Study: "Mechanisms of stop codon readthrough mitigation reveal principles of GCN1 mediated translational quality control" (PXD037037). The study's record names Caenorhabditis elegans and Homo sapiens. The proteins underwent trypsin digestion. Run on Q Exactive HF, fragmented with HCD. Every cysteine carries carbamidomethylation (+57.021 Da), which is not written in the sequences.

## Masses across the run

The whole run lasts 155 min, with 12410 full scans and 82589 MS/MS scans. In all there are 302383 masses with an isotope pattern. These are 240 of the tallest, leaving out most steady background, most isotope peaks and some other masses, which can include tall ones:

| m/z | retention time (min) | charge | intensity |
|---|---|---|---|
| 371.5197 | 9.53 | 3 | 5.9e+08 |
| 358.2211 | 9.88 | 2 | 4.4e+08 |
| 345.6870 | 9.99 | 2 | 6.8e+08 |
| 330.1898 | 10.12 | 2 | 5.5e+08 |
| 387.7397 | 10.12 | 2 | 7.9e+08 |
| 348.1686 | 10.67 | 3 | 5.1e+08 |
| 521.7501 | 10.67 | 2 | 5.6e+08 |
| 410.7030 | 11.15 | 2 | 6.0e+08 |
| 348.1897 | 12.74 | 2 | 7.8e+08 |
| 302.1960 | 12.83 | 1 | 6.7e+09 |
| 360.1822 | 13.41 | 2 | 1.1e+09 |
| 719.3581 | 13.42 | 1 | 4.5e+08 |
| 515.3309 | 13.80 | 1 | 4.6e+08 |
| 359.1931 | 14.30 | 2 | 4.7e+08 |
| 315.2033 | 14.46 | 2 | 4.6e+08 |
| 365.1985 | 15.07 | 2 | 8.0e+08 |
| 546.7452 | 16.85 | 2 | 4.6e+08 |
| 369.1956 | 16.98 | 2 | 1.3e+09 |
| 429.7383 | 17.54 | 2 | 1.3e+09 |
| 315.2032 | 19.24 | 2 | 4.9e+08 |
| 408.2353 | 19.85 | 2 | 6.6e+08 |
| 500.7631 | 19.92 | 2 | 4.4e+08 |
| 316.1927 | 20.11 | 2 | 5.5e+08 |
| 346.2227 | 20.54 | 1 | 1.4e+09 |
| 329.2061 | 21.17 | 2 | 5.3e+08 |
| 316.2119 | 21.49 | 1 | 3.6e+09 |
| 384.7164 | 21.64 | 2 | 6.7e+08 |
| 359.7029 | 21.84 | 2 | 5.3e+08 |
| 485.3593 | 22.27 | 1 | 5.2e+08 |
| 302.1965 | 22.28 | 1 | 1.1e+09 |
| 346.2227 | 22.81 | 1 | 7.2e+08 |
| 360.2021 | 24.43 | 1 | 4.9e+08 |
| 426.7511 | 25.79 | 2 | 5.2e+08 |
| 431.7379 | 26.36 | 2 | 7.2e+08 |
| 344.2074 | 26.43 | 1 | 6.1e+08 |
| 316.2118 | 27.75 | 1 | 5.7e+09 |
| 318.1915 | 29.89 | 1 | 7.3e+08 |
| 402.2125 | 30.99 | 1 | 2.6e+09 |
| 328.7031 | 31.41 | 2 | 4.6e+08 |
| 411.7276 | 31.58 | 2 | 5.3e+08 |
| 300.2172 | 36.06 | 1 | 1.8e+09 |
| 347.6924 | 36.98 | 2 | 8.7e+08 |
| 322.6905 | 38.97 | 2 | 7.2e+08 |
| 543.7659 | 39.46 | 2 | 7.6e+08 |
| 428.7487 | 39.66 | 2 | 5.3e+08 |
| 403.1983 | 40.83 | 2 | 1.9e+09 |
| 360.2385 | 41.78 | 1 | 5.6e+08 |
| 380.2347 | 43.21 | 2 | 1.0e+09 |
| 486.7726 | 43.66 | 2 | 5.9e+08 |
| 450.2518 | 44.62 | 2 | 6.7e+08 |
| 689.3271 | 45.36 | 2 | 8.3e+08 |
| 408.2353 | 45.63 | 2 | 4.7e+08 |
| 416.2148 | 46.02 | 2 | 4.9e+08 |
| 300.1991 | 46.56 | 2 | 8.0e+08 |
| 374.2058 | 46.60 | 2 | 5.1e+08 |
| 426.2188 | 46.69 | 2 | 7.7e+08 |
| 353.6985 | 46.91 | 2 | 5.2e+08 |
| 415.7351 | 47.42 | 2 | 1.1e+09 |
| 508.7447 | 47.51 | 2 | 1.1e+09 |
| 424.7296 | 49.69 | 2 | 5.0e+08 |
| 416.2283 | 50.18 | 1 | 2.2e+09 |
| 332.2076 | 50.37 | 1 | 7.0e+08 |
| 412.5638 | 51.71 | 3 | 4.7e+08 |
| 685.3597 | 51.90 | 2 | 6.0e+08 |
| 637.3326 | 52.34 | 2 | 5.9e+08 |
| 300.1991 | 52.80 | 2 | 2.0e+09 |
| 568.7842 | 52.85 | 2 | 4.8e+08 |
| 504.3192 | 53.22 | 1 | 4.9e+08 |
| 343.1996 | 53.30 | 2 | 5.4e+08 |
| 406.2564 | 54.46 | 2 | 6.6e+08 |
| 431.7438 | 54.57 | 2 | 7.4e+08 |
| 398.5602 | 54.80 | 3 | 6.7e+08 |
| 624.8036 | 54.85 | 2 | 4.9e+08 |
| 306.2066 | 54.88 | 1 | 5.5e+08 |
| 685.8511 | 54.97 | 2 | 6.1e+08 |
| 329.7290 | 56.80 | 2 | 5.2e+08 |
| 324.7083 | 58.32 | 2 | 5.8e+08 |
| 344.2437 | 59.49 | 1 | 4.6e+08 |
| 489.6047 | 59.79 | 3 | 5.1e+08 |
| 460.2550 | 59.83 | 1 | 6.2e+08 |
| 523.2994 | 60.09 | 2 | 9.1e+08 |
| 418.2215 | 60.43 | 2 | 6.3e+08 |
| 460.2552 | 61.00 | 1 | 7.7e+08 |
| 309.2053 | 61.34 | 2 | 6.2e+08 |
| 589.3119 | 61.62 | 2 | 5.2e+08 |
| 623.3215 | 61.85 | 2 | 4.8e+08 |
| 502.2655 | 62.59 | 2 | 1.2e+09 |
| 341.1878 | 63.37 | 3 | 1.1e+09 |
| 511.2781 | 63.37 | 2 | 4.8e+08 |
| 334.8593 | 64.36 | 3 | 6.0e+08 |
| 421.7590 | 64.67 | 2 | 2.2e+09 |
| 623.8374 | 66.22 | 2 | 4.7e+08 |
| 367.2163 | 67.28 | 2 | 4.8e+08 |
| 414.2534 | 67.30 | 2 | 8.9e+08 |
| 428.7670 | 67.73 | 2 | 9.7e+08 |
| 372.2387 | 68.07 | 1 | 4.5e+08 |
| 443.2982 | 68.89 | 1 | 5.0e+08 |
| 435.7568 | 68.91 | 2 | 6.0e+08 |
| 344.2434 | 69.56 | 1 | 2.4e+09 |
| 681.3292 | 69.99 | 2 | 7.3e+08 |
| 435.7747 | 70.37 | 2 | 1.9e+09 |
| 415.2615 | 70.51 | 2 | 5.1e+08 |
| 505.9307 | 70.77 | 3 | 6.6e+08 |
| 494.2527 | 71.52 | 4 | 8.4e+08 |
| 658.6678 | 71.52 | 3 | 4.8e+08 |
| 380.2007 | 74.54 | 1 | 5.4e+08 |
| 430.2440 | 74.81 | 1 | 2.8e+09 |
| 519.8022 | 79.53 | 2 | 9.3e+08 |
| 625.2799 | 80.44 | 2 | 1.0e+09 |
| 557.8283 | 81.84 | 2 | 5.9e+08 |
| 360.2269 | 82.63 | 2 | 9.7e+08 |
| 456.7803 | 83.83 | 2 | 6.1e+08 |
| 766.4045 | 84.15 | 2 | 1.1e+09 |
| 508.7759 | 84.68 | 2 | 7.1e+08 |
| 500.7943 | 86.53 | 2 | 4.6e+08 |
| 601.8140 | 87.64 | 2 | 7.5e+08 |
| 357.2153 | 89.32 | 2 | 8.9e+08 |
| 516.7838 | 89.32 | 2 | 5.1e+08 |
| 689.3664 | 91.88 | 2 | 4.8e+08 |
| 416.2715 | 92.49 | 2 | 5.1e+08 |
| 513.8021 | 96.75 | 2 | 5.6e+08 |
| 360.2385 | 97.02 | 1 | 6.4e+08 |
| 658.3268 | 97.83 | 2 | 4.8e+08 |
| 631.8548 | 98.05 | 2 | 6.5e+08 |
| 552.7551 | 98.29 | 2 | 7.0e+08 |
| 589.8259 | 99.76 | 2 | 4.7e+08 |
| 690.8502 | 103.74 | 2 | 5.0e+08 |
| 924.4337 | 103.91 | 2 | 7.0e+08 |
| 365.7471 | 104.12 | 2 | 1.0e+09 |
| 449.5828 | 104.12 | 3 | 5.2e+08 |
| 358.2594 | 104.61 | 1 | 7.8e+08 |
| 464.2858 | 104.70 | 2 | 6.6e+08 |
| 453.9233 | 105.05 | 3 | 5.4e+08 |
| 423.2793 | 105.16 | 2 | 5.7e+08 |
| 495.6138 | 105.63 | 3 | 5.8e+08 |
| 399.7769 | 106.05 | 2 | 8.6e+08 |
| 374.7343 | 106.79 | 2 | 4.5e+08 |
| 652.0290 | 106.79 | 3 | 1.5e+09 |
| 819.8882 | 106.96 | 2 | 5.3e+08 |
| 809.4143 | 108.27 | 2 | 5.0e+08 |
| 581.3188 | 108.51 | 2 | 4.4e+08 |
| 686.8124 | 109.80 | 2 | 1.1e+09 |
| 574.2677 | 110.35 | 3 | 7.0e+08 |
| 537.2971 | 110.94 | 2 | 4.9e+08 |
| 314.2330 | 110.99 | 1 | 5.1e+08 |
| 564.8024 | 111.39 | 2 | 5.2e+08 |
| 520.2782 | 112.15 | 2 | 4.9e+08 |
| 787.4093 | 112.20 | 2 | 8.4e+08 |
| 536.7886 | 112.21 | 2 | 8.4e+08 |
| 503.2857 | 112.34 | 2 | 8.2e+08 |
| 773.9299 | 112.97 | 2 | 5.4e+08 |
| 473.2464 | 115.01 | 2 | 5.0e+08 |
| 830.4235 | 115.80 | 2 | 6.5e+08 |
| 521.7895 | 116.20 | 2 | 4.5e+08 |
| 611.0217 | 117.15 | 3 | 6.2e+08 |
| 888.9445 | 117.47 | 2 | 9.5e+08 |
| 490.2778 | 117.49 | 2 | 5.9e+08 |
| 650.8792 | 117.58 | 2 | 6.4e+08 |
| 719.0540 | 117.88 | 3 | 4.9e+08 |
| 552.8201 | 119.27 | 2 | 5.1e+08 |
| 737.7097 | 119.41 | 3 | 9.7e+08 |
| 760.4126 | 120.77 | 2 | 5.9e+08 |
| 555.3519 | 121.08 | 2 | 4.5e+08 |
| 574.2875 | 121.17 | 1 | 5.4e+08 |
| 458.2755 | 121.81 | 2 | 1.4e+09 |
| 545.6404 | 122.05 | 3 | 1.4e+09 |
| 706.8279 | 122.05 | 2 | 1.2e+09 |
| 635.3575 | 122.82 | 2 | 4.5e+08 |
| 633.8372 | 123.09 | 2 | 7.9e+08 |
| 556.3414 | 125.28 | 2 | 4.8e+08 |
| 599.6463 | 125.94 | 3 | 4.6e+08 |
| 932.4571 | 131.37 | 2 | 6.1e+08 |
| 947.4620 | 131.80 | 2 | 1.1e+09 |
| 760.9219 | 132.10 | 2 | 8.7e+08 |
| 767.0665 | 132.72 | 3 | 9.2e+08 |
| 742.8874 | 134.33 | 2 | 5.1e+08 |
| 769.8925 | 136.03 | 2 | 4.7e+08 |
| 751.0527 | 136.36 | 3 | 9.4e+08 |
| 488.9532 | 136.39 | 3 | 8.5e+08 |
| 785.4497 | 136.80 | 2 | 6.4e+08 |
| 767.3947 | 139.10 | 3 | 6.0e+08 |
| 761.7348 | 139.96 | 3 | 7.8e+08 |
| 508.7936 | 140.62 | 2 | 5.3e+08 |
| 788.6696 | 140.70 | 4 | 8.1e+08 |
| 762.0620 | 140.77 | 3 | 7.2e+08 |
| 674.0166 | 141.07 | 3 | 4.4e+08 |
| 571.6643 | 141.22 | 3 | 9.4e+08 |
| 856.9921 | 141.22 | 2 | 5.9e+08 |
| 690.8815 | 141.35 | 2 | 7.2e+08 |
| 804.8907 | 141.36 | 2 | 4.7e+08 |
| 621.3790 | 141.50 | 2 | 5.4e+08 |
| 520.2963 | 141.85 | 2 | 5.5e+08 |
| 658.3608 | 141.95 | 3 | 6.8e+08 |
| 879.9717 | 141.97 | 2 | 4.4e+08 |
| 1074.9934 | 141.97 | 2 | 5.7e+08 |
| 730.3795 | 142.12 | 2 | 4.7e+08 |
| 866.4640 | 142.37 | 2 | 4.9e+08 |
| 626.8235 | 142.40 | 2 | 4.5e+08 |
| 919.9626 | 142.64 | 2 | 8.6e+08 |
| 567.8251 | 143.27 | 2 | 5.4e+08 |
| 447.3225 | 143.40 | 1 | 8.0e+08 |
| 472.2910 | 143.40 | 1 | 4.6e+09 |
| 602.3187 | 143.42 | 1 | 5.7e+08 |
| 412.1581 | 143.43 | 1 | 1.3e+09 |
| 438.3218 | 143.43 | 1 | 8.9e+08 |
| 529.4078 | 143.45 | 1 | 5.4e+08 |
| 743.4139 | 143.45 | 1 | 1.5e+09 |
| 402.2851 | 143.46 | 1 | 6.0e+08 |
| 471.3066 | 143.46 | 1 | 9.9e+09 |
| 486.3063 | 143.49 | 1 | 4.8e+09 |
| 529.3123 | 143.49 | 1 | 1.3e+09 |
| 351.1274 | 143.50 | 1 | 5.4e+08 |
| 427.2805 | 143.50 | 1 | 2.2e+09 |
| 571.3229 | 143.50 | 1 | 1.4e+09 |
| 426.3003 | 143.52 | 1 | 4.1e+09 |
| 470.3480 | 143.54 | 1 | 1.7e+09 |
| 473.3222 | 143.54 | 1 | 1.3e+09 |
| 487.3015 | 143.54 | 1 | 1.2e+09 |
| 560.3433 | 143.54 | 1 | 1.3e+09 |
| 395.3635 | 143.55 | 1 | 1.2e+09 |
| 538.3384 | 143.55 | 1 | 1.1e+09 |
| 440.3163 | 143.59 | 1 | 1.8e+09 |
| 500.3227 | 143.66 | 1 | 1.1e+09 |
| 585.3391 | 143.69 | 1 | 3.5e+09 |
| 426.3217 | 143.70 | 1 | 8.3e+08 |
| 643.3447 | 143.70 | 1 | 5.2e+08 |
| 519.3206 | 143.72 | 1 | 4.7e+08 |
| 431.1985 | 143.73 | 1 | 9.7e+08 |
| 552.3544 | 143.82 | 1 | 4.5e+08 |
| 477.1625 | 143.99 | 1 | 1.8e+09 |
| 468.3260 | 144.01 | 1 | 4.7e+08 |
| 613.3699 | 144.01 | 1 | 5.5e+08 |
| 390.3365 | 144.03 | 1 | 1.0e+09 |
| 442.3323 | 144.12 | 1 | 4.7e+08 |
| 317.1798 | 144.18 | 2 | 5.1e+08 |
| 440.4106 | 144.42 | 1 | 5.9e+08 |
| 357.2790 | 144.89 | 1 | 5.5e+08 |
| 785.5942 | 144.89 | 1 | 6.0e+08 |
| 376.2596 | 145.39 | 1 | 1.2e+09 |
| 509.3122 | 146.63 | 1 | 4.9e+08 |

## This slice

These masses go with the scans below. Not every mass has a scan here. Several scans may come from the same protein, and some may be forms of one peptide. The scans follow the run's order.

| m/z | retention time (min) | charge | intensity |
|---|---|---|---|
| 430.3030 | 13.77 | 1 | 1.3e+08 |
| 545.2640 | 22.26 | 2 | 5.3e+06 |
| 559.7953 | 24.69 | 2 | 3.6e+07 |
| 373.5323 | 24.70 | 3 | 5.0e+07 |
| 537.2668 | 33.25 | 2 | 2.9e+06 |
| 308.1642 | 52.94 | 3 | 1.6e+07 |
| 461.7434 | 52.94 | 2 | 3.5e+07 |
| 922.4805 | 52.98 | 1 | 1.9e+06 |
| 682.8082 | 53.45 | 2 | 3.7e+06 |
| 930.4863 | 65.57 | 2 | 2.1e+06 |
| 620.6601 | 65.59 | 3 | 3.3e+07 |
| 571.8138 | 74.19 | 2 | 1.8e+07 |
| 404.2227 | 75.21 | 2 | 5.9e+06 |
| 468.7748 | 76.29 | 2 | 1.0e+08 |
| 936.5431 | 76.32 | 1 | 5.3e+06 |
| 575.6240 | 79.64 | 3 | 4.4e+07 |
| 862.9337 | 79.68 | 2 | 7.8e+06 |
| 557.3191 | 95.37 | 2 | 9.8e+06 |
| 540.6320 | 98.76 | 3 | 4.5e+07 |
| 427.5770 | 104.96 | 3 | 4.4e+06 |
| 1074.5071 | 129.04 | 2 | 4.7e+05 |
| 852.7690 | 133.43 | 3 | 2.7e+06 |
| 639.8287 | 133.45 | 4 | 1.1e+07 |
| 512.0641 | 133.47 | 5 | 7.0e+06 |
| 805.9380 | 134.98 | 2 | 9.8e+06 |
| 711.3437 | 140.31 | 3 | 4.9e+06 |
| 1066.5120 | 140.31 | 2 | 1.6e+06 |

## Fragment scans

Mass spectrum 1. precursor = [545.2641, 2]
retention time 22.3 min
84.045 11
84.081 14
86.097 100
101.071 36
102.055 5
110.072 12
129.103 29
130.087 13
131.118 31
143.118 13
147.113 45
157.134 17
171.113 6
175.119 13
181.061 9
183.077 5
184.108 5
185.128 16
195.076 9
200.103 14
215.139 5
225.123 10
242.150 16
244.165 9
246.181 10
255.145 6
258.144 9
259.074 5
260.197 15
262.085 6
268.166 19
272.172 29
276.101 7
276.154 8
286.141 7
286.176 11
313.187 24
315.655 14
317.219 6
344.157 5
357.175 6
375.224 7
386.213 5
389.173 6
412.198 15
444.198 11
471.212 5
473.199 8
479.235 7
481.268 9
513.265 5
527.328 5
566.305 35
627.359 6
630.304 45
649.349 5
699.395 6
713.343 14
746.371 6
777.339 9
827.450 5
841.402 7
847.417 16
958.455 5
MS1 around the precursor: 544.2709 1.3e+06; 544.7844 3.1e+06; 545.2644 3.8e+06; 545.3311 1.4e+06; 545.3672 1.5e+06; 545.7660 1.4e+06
Annotated peaks: 175.119 y1 | 272.172 y2 | 386.213 y3 | 630.304 y5 | 315.655 y5(2+) | 777.339 y6 | 389.173 y6(2+) | 185.128 b2 | 313.187 b3 | 255.145 y2-NH3 | 566.305 y5-CH4SO | 713.343 y6-CH4SO | 357.175 y6-CH4SO(2+) | 841.402 y7-CH4SO | 157.134 a2 | 513.265 parent-CH4SO(2+) | 84.045 imm Q-NH3 | 86.097 imm L/I | 101.071 imm Q
Call: IAQM(+15.99)PM(+15.99)NPR
P(correct): 0.99

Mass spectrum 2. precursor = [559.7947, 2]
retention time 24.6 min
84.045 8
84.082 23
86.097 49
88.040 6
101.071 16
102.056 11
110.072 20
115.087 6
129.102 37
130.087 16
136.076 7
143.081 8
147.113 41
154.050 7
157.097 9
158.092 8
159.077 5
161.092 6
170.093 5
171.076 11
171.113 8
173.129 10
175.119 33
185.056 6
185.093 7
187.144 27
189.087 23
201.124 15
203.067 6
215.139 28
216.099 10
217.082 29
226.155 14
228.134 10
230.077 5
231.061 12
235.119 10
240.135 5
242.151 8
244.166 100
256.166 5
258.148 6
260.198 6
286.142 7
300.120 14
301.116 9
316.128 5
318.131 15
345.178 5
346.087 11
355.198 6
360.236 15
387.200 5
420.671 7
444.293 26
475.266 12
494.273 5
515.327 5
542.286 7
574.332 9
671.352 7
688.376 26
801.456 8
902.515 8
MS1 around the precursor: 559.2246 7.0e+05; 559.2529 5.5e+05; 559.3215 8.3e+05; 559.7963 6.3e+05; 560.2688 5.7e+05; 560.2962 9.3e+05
Annotated peaks: 147.113 y1 | 360.236 y3 | 475.266 y4 | 574.332 y5 | 688.376 y6 | 801.456 y7 | 902.515 y8 | 217.082 b2 | 318.131 b3 | 129.102 y1-H2O | 130.087 y1-NH3 | 671.352 y6-NH3 | 300.120 b3-H2O | 189.087 a2 | 84.045 imm E-H2O | 84.082 imm K-NH3 | 86.097 imm L/I | 88.040 imm D | 102.056 imm E
Call: SETLNVDGRK
P(correct): 0.99

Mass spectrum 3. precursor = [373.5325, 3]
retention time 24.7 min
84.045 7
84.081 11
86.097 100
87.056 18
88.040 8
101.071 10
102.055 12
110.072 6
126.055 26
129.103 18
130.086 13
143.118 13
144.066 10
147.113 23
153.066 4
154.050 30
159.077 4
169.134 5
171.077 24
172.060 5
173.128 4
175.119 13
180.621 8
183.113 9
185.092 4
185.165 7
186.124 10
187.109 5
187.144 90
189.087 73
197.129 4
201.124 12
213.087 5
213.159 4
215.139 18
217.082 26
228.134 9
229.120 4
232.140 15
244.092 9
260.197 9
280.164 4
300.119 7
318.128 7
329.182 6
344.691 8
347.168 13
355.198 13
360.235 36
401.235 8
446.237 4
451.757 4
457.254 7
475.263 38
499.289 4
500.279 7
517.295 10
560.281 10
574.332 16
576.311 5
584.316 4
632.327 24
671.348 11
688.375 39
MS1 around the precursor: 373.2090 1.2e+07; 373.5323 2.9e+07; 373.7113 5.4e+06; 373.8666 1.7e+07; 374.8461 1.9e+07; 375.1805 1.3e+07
The same neutral mass as scan 2, in a different charge state and at about the same time. The peaks in common include that scan's b2, b3, y1, y3, y4, y5 and y6.
Annotated peaks: 147.113 y1 | 360.235 y3 | 180.621 y3(2+) | 475.263 y4 | 574.332 y5 | 688.375 y6 | 344.691 y6(2+) | 401.235 y7(2+) | 451.757 y8(2+) | 217.082 b2 | 318.128 b3 | 129.103 y1-H2O | 130.086 y1-NH3 | 457.254 y4-H2O | 671.348 y6-NH3 | 300.119 b3-H2O | 189.087 a2 | 187.144 internal TL-CO | 197.129 internal TL-H2O | 215.139 internal TL | 228.134 internal LN | 329.182 internal TLN | 84.045 imm E-H2O | 84.081 imm K-NH3 | 86.097 imm L/I | 87.056 imm N | 88.040 imm D | 102.055 imm E
Call: SETLNVDGRK
P(correct): 0.99

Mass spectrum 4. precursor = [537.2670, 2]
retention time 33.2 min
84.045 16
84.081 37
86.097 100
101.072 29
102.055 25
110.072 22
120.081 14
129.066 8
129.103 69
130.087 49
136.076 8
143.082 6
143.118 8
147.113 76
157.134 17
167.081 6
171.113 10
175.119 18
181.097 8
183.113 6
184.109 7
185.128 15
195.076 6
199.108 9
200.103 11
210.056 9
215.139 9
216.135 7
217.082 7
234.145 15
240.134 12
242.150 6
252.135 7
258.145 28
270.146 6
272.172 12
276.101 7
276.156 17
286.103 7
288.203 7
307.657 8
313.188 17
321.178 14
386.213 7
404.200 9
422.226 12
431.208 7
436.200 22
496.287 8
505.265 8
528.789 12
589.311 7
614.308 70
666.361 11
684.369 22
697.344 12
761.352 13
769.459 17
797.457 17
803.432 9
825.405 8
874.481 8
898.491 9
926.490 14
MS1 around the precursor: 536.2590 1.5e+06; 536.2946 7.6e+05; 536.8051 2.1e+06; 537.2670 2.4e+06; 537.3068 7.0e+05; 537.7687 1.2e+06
Compared with scan 1, this peptide measures about 15.99 Da lighter. Shared peaks include that scan's b2, b3, y1, y2 and y3. Shifted by that mass, divided by the ion's charge: that scan's y5 to 614.308, y5(2+) to 307.657, y6 to 761.352.
Annotated peaks: 175.119 y1 | 272.172 y2 | 386.213 y3 | 614.308 y5 | 307.657 y5(2+) | 761.352 y6 | 185.128 b2 | 313.188 b3 | 697.344 y6-CH4SO | 825.405 y7-CH4SO | 157.134 a2 | 505.265 parent-CH4SO(2+) | 84.045 imm Q-NH3 | 86.097 imm L/I | 101.072 imm Q
Call: IAQM(+15.99)PMNPR
P(correct): 0.99
Probable second peptide in the scan: RIPESTLEK (2+), giving 147.113 y1 | 276.156 y2 | 496.287 b4 | 684.369 b6 | 797.457 b7 | 926.490 b8

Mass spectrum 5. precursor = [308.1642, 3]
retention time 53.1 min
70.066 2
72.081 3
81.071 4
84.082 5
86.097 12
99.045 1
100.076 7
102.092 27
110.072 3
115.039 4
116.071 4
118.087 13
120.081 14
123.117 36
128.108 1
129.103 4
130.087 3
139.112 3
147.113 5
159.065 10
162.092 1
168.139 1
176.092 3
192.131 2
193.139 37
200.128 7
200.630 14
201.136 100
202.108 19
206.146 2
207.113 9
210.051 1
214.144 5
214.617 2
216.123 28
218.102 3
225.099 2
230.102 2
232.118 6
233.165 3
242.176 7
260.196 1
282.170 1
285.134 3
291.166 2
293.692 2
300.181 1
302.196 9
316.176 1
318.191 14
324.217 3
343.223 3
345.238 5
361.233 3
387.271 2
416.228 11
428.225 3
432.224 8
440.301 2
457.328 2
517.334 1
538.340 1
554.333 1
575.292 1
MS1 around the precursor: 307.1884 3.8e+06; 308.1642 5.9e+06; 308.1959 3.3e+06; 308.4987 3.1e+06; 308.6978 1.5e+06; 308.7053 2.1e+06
Annotated peaks: 147.113 y1 | 291.166 y3 | 428.225 y4 | 214.617 y4(2+) | 575.292 y5 | 129.103 y1-H2O | 130.087 y1-NH3 | 207.113 a2 | 84.082 imm K-NH3 | 86.097 imm L/I | 110.072 imm H | 120.081 imm F
Call: SFLFHSGK
P(correct): 0.90

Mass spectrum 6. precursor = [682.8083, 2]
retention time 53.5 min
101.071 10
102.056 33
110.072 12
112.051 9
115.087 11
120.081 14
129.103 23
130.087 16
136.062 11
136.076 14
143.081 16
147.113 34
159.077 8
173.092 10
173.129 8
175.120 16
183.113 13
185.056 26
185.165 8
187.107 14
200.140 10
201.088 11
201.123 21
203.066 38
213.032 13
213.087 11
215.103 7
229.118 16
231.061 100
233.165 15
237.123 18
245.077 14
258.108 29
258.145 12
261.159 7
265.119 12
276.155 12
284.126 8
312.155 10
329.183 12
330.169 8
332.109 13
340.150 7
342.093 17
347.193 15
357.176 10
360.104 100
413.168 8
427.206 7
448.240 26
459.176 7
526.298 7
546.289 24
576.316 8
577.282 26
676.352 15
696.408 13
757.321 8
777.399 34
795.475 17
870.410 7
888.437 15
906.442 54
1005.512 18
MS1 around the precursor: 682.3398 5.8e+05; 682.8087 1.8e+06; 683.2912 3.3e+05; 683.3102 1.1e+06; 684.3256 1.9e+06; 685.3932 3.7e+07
Annotated peaks: 147.113 y1 | 276.155 y2 | 347.193 y3 | 448.240 y4 | 577.282 y5 | 676.352 y6 | 777.399 y7 | 906.442 y8 | 1005.512 y9 | 231.061 b2 | 360.104 b3 | 459.176 b4 | 129.103 y1-H2O | 130.087 y1-NH3 | 258.145 y2-H2O | 329.183 y3-H2O | 330.169 y3-NH3 | 888.437 y8-H2O | 342.093 b3-H2O | 203.066 a2 | 332.109 a3 | 173.092 internal TA | 173.129 internal TV-CO | 183.113 internal TV-H2O | 201.088 internal AE | 201.123 internal TV | 229.118 internal EV | 245.077 internal DE | 102.056 imm E
Call: DDEVETVETAEK
P(correct): 0.99

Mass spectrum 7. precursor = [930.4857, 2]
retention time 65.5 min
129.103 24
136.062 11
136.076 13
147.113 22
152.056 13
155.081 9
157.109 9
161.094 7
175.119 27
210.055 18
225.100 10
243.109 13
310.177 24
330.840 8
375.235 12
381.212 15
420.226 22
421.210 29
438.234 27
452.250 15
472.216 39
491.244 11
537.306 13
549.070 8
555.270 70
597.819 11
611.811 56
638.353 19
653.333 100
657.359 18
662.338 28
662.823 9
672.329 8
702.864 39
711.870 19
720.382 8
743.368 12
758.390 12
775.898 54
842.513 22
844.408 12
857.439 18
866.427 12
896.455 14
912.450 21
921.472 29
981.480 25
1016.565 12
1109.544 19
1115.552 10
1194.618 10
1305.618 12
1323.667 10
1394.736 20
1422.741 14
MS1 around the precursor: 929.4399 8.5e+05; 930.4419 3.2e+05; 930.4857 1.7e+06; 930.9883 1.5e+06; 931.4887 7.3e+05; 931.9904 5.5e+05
Annotated peaks: 147.113 y1 | 310.177 y2 | 438.234 y3 | 537.306 y4 | 638.353 y5 | 1016.565 y8 | 472.216 b4 | 672.329 b6 | 743.368 b7 | 844.408 b8 | 981.480 b9 | 491.244 b9(2+) | 1109.544 b10 | 555.270 b10(2+) | 611.811 b11(2+) | 1323.667 b12 | 662.338 b12(2+) | 1422.741 b13 | 711.870 b13(2+) | 775.898 b14(2+) | 857.439 b15(2+) | 129.103 y1-H2O | 420.226 y3-H2O | 421.210 y3-NH3 | 653.333 b12-H2O(2+) | 702.864 b13-H2O(2+) | 1394.736 a13 | 921.472 parent-H2O(2+) | 136.076 imm Y
Call: RAEDSLATHQLTVQYK
P(correct): 0.99

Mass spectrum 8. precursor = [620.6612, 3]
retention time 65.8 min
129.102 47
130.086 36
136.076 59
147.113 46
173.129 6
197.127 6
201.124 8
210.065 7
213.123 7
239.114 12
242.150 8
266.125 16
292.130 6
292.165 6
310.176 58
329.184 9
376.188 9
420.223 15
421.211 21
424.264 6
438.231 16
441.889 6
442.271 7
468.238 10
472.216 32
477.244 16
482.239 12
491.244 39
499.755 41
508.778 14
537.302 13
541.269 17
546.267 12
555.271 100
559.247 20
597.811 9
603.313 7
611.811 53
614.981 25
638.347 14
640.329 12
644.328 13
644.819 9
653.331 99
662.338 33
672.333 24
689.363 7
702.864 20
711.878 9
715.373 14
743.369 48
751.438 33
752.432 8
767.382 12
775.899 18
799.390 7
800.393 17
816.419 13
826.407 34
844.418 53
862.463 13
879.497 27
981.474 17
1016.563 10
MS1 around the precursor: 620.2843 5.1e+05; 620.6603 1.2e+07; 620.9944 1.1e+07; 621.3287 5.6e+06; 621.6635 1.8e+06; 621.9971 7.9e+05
Same neutral mass as scan 7, at another charge and at about the same time. Shared peaks include scan 7's b13(2+), b14(2+), y1, y2, y3, y4, y5 and y8.
Annotated peaks: 147.113 y1 | 310.176 y2 | 438.231 y3 | 537.302 y4 | 638.347 y5 | 751.438 y6 | 879.497 y7 | 1016.563 y8 | 508.778 y8(2+) | 472.216 b4 | 559.247 b5 | 672.333 b6 | 743.369 b7 | 844.418 b8 | 981.474 b9 | 491.244 b9(2+) | 555.271 b10(2+) | 611.811 b11(2+) | 662.338 b12(2+) | 711.878 b13(2+) | 775.899 b14(2+) | 129.102 y1-H2O | 130.086 y1-NH3 | 292.165 y2-H2O | 420.223 y3-H2O | 421.211 y3-NH3 | 862.463 y7-NH3 | 826.407 b8-H2O | 482.239 b9-H2O(2+) | 546.267 b10-H2O(2+) | 653.331 b12-H2O(2+) | 702.864 b13-H2O(2+) | 767.382 b14-NH3(2+) | 715.373 a7 | 816.419 a8 | 614.981 parent-NH3(3+) | 173.129 internal SL-CO | 201.124 internal SL | 239.114 internal TH | 242.150 internal QL | 266.125 internal HQ | 292.130 internal QY | 329.184 internal TVQ | 136.076 imm Y
Call: RAEDSLATHQLTVQYK
P(correct): 0.99

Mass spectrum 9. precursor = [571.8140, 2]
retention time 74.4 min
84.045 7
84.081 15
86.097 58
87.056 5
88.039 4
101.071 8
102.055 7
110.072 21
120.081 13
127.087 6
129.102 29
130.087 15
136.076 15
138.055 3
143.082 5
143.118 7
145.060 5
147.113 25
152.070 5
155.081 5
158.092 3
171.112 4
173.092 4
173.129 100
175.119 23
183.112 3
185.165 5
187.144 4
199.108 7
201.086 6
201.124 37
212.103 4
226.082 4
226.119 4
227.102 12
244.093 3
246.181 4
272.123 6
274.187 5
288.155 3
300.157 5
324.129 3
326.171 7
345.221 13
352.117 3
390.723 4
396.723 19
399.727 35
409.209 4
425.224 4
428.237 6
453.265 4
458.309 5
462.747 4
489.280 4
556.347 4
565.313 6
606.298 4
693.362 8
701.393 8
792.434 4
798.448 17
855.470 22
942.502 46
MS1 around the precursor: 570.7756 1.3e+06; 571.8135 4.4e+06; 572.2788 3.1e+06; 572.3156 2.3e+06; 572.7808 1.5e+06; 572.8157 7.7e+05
Annotated peaks: 175.119 y1 | 274.187 y2 | 345.221 y3 | 458.309 y4 | 701.393 y6 | 798.448 y7 | 399.727 y7(2+) | 855.470 y8 | 428.237 y8(2+) | 942.502 y9 | 201.124 b2 | 288.155 b3 | 158.092 y1-NH3 | 390.723 y7-H2O(2+) | 462.747 y9-H2O(2+) | 183.112 b2-H2O | 173.129 a2 | 127.087 internal GP-CO | 143.118 internal AV-CO | 145.060 internal SG | 155.081 internal GP | 171.112 internal AV | 199.108 internal PE-CO | 226.082 internal EN-H2O | 227.102 internal PE | 244.093 internal EN | 84.045 imm E-H2O | 86.097 imm L/I | 87.056 imm N | 102.055 imm E
Call: SLSGPENLAVR
P(correct): 0.99

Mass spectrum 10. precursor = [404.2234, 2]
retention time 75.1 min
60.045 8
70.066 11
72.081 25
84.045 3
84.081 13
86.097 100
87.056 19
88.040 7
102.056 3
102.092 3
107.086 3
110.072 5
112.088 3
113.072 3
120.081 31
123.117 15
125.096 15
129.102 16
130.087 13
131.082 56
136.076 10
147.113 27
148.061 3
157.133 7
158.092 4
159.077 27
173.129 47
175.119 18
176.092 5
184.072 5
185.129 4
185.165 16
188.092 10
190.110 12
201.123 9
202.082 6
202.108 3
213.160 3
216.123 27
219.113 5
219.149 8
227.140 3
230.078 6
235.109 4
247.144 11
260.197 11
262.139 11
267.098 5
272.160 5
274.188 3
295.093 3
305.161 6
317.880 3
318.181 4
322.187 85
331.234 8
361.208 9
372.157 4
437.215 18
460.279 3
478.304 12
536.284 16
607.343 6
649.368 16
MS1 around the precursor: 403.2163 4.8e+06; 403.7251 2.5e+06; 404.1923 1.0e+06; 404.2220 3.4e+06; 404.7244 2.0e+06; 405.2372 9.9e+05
Annotated peaks: 175.119 y1 | 322.187 y2 | 437.215 y3 | 536.284 y4 | 649.368 y5 | 159.077 b2 | 272.160 b3 | 158.092 y1-NH3 | 305.161 y2-NH3 | 60.045 a1 | 131.082 a2 | 157.133 internal AL-CO | 185.129 internal AL | 185.165 internal LV-CO | 213.160 internal LV | 72.081 imm V | 86.097 imm L/I | 88.040 imm D | 112.088 imm R-NH3 | 120.081 imm F
Call: SALVDFR
P(correct): 0.98

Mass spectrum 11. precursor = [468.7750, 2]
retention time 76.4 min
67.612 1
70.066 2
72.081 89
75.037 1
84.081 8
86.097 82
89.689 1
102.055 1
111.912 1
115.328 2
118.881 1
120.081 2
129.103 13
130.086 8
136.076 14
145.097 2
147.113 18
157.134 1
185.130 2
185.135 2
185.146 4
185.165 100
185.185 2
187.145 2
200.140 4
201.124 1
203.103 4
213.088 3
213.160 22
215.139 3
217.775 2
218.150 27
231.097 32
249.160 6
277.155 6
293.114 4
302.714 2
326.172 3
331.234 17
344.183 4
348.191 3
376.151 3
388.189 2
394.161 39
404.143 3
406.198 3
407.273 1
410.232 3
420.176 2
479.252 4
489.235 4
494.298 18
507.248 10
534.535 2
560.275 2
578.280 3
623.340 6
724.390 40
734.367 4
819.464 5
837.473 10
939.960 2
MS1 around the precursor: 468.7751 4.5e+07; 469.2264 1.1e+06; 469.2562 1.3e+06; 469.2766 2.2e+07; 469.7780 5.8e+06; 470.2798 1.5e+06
Annotated peaks: 147.113 y1 | 218.150 y2 | 331.234 y3 | 494.298 y4 | 623.340 y5 | 724.390 y6 | 837.473 y7 | 213.160 b2 | 129.103 y1-H2O | 130.086 y1-NH3 | 200.140 y2-H2O | 201.124 y2-NH3 | 819.464 y7-H2O | 410.232 y7-H2O(2+) | 185.165 a2 | 157.134 internal LA-CO | 185.130 internal LA | 187.145 internal LT-CO | 203.103 internal TE-CO | 213.088 internal TE-H2O | 215.139 internal LT | 231.097 internal TE | 249.160 internal YL-CO | 277.155 internal YL | 293.114 internal EY | 326.172 internal LTE-H2O | 344.183 internal LTE | 348.191 internal YLA | 376.151 internal TEY-H2O | 388.189 internal EYL-H2O | 394.161 internal TEY | 406.198 internal EYL | 507.248 internal LTEY | 72.081 imm V | 84.081 imm K-NH3 | 86.097 imm L/I | 102.055 imm E | 136.076 imm Y
Call: VLTEYLAK
P(correct): 0.99

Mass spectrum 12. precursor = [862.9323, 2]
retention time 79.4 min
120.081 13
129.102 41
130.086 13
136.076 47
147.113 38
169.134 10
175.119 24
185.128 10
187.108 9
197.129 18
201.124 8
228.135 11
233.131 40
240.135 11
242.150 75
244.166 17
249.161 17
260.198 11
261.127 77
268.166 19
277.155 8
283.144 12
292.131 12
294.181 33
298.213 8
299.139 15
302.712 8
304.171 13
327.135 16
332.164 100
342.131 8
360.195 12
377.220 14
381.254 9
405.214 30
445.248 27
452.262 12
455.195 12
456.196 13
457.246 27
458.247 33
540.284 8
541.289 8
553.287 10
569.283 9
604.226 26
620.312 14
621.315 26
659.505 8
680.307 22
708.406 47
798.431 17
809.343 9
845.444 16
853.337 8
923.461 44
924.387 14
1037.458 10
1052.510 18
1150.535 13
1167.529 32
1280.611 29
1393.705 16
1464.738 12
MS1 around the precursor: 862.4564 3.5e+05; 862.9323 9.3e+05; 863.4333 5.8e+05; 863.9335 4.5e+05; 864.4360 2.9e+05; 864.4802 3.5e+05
Annotated peaks: 147.113 y1 | 244.166 y2 | 452.262 y4 | 923.461 y9 | 1052.510 y10 | 1167.529 y11 | 1280.611 y12 | 1393.705 y13 | 1464.738 y14 | 261.127 b2 | 332.164 b3 | 445.248 b4 | 129.102 y1-H2O | 130.086 y1-NH3 | 620.312 y6-H2O | 197.129 b2-CH4SO | 268.166 b3-CH4SO | 233.131 a2 | 304.171 a3 | 298.213 internal LAL | 342.131 internal DEP
Call: M(+15.99)LALIDEPSTGEHAPK
P(correct): 0.99

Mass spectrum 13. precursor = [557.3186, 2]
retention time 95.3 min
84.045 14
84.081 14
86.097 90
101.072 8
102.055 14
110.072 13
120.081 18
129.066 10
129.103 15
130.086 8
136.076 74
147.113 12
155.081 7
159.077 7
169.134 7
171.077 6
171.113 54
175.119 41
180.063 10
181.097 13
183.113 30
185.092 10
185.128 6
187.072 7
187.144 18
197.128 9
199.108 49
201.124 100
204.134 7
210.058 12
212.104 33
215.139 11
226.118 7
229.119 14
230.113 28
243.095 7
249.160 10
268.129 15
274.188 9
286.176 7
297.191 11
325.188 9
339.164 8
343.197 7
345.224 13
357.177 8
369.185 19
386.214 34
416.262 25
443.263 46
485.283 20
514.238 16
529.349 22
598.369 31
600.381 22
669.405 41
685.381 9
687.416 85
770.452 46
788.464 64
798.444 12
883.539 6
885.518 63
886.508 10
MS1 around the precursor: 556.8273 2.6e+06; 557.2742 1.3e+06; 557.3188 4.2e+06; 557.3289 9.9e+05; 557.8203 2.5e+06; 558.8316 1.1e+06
Annotated peaks: 175.119 y1 | 345.224 y3 | 416.262 y4 | 529.349 y5 | 600.381 y6 | 687.416 y7 | 788.464 y8 | 885.518 y9 | 443.263 y9(2+) | 229.119 b2 | 669.405 y7-H2O | 770.452 y8-H2O | 102.055 a1 | 201.124 a2 | 159.077 internal SA | 169.134 internal VP-CO | 171.113 internal GL | 181.097 internal PT-H2O | 185.128 internal AL | 197.128 internal VP | 199.108 internal PT | 357.177 internal PTSA | 84.045 imm E-H2O | 86.097 imm L/I
Call: EVPTSALAGLR
P(correct): 0.99
Probable second peptide in the scan: GATLTALVPNR (2+), giving 129.066 b2 | 230.113 b3 | 343.197 b4 | 386.214 y3 | 485.283 y4 | 598.369 y5 | 883.539 y8

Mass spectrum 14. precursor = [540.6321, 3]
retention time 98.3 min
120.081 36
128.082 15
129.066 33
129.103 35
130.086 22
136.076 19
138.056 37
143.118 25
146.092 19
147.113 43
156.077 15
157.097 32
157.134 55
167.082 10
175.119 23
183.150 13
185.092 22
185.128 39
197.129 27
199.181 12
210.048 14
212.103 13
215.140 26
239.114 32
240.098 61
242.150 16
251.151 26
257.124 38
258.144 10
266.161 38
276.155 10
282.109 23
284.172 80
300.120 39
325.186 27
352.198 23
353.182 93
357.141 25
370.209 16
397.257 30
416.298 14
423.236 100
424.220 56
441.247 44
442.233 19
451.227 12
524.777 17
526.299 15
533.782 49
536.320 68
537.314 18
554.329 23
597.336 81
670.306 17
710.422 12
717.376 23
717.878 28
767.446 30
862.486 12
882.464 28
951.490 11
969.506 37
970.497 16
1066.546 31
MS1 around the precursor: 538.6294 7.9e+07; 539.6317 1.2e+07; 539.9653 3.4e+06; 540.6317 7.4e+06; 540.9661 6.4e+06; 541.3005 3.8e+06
Annotated peaks: 147.113 y1 | 284.172 y2 | 397.257 y3 | 526.299 y4 | 597.336 y5 | 710.422 y6 | 767.446 y7 | 882.464 y8 | 969.506 y9 | 1066.546 y10 | 533.782 y10(2+) | 257.124 b2 | 370.209 b3 | 441.247 b4 | 554.329 b5 | 129.103 y1-H2O | 130.086 y1-NH3 | 266.161 y2-H2O | 951.490 y9-H2O | 524.777 y10-H2O(2+) | 239.114 b2-H2O | 240.098 b2-NH3 | 352.198 b3-H2O | 353.182 b3-NH3 | 423.236 b4-H2O | 424.220 b4-NH3 | 536.320 b5-H2O | 157.097 internal PS-CO | 157.134 internal IA-CO | 167.082 internal PS-H2O | 185.092 internal PS | 185.128 internal IA | 242.150 internal QI | 251.151 internal IH | 282.109 internal PSD-H2O | 300.120 internal PSD | 357.141 internal PSDG
Call: QQIAIPSDGIAEIHK
P(correct): 0.99

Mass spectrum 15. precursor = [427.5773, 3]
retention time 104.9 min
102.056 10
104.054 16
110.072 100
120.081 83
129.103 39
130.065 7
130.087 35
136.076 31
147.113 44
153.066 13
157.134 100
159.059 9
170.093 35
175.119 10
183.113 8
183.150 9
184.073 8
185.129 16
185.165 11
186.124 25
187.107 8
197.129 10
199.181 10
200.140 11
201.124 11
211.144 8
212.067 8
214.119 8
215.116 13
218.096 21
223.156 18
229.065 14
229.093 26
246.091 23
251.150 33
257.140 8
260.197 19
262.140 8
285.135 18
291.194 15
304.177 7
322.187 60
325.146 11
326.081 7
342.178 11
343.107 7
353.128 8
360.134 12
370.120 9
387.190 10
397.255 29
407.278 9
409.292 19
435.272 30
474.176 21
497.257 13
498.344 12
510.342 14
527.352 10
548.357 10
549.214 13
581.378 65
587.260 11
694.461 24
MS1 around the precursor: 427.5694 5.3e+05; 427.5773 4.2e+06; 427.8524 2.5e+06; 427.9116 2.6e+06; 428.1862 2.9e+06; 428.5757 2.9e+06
Annotated peaks: 147.113 y1 | 260.197 y2 | 397.255 y3 | 510.342 y4 | 581.378 y5 | 291.194 y5(2+) | 694.461 y6 | 246.091 b2 | 360.134 b3 | 474.176 b4 | 587.260 b5 | 129.103 y1-H2O | 130.087 y1-NH3 | 229.065 b2-NH3 | 343.107 b3-NH3 | 218.096 a2 | 322.187 internal ALH | 342.178 internal NNL | 435.272 internal IALH | 104.054 imm M | 110.072 imm H
Call: NMNNLIALHIK
P(correct): 0.99

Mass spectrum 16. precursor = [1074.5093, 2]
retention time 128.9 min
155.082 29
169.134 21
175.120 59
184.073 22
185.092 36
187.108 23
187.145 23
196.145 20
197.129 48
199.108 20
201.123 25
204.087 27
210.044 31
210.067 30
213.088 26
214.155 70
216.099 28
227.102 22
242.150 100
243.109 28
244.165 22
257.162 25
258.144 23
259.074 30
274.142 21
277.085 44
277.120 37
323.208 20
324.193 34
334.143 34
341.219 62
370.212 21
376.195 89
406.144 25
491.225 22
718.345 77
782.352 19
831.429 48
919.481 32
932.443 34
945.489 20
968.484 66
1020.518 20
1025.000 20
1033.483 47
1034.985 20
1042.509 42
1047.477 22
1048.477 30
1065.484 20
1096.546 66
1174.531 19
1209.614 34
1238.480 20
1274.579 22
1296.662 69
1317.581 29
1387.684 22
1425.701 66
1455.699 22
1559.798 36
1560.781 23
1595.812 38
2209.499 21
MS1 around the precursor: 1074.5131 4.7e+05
Annotated peaks: 175.120 y1 | 376.195 y3 | 491.225 y4 | 718.345 y6 | 831.429 y7 | 968.484 y8 | 1096.546 y9 | 1209.614 y10 | 1296.662 y11 | 1425.701 y12 | 1595.812 y14 | 277.085 b2 | 1317.581 b11 | 213.088 b2-CH4SO | 259.074 b2-H2O | 406.144 b3-H2O | 1042.509 parent-CH4SO(2+) | 1065.484 parent-H2O(2+) | 341.219 internal LNL
Call: EM(+15.99)FEGLESIQHLNLDSNR
P(correct): 0.99

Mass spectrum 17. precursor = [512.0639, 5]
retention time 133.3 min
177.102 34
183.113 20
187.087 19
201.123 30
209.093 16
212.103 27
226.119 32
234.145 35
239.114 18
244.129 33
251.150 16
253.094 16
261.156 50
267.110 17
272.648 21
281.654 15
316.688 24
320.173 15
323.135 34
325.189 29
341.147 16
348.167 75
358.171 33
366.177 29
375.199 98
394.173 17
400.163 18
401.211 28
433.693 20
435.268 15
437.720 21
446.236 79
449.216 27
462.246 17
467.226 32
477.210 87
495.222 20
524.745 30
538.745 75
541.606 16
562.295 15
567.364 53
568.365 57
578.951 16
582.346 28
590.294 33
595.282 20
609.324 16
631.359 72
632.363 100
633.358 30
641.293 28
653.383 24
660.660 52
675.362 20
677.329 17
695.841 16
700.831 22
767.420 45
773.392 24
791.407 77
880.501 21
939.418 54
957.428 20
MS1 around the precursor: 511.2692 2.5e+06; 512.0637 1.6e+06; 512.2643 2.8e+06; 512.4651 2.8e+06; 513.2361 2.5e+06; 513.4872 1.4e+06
Annotated peaks: 261.156 y2 | 375.199 y3 | 446.236 y4 | 675.362 y12(2+) | 366.177 b3 | 495.222 b4 | 348.167 b6(2+) | 957.428 b8 | 244.129 y2-NH3 | 358.171 y3-NH3 | 477.210 b4-H2O | 590.294 b5-H2O | 677.329 b6-H2O | 939.418 b8-H2O | 538.745 b9-H2O(2+) | 595.282 b10-H2O(2+) | 700.831 b12-H2O(2+) | 201.123 a2 | 467.226 a4 | 325.189 internal LPN | 400.163 internal FDH | 462.246 internal HLPN
Call: EVHELSFDHLPNLHTLDLANNK
P(correct): 0.90

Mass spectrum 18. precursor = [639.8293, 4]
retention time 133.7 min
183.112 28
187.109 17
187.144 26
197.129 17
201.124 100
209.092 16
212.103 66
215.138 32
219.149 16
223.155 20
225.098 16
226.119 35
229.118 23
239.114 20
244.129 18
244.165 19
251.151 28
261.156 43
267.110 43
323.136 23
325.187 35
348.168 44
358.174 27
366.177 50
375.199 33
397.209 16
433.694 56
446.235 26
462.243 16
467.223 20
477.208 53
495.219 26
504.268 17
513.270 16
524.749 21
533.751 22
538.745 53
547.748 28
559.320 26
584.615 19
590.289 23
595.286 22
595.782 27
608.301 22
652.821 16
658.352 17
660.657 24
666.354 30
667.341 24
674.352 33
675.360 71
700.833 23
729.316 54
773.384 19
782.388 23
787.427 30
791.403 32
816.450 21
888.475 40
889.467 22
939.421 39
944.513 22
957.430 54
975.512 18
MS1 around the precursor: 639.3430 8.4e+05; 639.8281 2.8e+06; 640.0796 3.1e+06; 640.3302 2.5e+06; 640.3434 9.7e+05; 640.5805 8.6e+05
Same neutral mass as scan 17, in a different charge state and at about the same time. Shared peaks include that scan's b3, b4, b6(2+), b8, y2, y3, y4 and y12(2+).
Annotated peaks: 261.156 y2 | 375.199 y3 | 446.235 y4 | 559.320 y5 | 674.352 y6 | 787.427 y7 | 888.475 y8 | 513.270 y9(2+) | 675.360 y12(2+) | 229.118 b2 | 366.177 b3 | 495.219 b4 | 608.301 b5 | 348.168 b6(2+) | 957.430 b8 | 547.748 b9(2+) | 652.821 b11(2+) | 244.129 y2-NH3 | 358.174 y3-NH3 | 504.268 y9-H2O(2+) | 666.354 y12-H2O(2+) | 477.208 b4-H2O | 590.289 b5-H2O | 939.421 b8-H2O | 538.745 b9-H2O(2+) | 595.286 b10-H2O(2+) | 700.833 b12-H2O(2+) | 201.124 a2 | 467.223 a4 | 187.144 internal TL-CO | 197.129 internal TL-H2O | 212.103 internal PN | 215.138 internal TL | 223.155 internal HL-CO | 239.114 internal HT | 251.151 internal HL | 267.110 internal HE | 325.187 internal LPN | 462.243 internal HLPN | 595.782 b10-H2O(2+) 13C
Call: EVHELSFDHLPNLHTLDLANNK
P(correct): 0.99

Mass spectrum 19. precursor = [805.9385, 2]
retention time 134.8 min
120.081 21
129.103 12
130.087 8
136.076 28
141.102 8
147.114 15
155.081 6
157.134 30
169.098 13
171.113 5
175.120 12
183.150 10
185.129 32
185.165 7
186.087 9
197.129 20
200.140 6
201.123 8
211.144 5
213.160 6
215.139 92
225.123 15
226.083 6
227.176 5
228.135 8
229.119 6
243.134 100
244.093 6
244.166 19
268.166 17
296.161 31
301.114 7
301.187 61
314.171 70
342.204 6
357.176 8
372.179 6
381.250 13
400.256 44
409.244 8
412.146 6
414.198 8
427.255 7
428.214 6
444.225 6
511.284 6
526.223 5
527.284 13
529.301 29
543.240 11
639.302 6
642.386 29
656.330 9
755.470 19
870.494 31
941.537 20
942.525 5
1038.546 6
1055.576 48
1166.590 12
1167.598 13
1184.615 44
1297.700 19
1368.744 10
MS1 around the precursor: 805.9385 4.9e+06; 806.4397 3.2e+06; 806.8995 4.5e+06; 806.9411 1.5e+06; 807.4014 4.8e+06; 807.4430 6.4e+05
Annotated peaks: 147.114 y1 | 244.166 y2 | 301.187 y3 | 400.256 y4 | 529.301 y5 | 642.386 y6 | 755.470 y7 | 870.494 y8 | 941.537 y9 | 1055.576 y10 | 1184.615 y11 | 1297.700 y12 | 1368.744 y13 | 243.134 b2 | 314.171 b3 | 427.255 b4 | 129.103 y1-H2O | 130.087 y1-NH3 | 511.284 y5-H2O | 1038.546 y10-NH3 | 1167.598 y11-NH3 | 225.123 b2-H2O | 296.161 b3-H2O | 409.244 b4-H2O | 215.139 a2 | 155.081 internal GP | 157.134 internal LA-CO | 185.129 internal LA | 186.087 internal NA | 201.123 internal DI-CO | 226.083 internal EN-H2O | 227.176 internal II | 229.119 internal DI | 244.093 internal EN | 301.114 internal NAD | 342.204 internal DII | 357.176 internal LEN | 414.198 internal NADI | 428.214 internal ALEN
Call: ELALENADIIEVGPK
P(correct): 0.99

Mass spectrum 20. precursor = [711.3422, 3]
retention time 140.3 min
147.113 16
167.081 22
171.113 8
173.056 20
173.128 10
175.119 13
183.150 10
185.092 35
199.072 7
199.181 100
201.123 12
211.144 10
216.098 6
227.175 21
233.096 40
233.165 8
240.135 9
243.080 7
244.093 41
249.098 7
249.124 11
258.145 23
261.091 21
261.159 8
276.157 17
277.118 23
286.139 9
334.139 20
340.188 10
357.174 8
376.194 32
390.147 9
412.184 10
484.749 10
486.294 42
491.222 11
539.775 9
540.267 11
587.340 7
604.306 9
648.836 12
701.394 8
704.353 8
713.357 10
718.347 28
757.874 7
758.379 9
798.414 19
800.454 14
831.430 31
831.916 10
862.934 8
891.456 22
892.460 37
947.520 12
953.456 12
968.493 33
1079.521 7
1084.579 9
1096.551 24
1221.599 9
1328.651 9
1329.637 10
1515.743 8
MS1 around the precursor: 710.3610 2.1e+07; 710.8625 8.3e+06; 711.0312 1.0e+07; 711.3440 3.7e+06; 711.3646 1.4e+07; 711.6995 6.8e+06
Against scan 16, this peptide measures about 16.00 Da lighter. Recurring here: scan 16's y1, y3, y4, y6, y7, y8 and y9. Moved by the same mass: that scan's b2 to 261.091.
Annotated peaks: 175.119 y1 | 376.194 y3 | 491.222 y4 | 604.306 y5 | 718.347 y6 | 831.430 y7 | 968.493 y8 | 484.749 y8(2+) | 1096.551 y9 | 648.836 y11(2+) | 713.357 y12(2+) | 798.414 y14(2+) | 862.934 y15(2+) | 261.091 b2 | 1079.521 y9-NH3 | 539.775 y9-H2O(2+) | 540.267 y9-NH3(2+) | 704.353 y12-H2O(2+) | 243.080 b2-H2O | 390.147 b3-H2O | 233.096 a2 | 334.139 internal FEG
Call: EMFEGLESIQHLNLDSNR
P(correct): 0.99

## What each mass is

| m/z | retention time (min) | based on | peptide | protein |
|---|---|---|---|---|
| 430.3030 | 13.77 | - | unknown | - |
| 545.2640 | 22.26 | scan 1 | IAQM(+15.99)PM(+15.99)NPR | plp-1 |
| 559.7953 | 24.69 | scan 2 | SETLNVDGRK | plp-1 |
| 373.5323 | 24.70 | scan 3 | SETLNVDGRK | plp-1 |
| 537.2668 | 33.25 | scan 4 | IAQM(+15.99)PMNPR | plp-1 |
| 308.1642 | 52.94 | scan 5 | SFLFHSGK | plp-1 |
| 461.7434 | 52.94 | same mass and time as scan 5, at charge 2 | SFLFHSGK | plp-1 |
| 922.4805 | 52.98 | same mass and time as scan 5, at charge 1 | SFLFHSGK | plp-1 |
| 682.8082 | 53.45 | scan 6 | DDEVETVETAEK | sym-1 |
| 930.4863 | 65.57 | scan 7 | RAEDSLATHQLTVQYK | plp-1 |
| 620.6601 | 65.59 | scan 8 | RAEDSLATHQLTVQYK | plp-1 |
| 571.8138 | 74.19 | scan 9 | SLSGPENLAVR | sym-1 |
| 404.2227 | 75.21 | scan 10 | SALVDFR | plp-1 |
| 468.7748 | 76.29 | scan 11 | VLTEYLAK | plp-1 |
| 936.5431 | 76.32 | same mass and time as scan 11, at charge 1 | VLTEYLAK | plp-1 |
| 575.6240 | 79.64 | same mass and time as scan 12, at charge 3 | M(+15.99)LALIDEPSTGEHAPK | plp-1 |
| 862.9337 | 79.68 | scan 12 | M(+15.99)LALIDEPSTGEHAPK | plp-1 |
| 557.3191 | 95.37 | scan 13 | EVPTSALAGLR | sym-1 |
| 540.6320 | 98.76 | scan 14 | QQIAIPSDGIAEIHK | plp-1 |
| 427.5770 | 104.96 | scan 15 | NMNNLIALHIK | sym-1 |
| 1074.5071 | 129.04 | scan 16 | EM(+15.99)FEGLESIQHLNLDSNR | sym-1 |
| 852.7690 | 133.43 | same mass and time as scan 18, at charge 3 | EVHELSFDHLPNLHTLDLANNK | sym-1 |
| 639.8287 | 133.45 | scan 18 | EVHELSFDHLPNLHTLDLANNK | sym-1 |
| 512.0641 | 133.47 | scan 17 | EVHELSFDHLPNLHTLDLANNK | sym-1 |
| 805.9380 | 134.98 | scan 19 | ELALENADIIEVGPK | sym-1 |
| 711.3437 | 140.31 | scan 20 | EMFEGLESIQHLNLDSNR | sym-1 |
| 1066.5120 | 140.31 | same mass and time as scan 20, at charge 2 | EMFEGLESIQHLNLDSNR | sym-1 |

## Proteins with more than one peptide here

- Scans 1, 2, 3, 4, 5, 7, 8, 10, 11, 12 and 14: 8 peptides of Transcriptional activator plp-1 (plp-1, Q94230). These scans cover residues 12-27, 72-87, 94-103, 119-127, 131-153, 174-181 and 208-214 of its 226 residues.
- Scans 6, 9, 13, 15, 16, 17, 18, 19 and 20: 7 peptides of Leucine-rich repeat-containing protein let-4 (sym-1, G5EFP4). These scans cover residues 64-78, 122-132, 203-213, 295-312, 362-383, 391-401 and 665-676 of its 680 residues.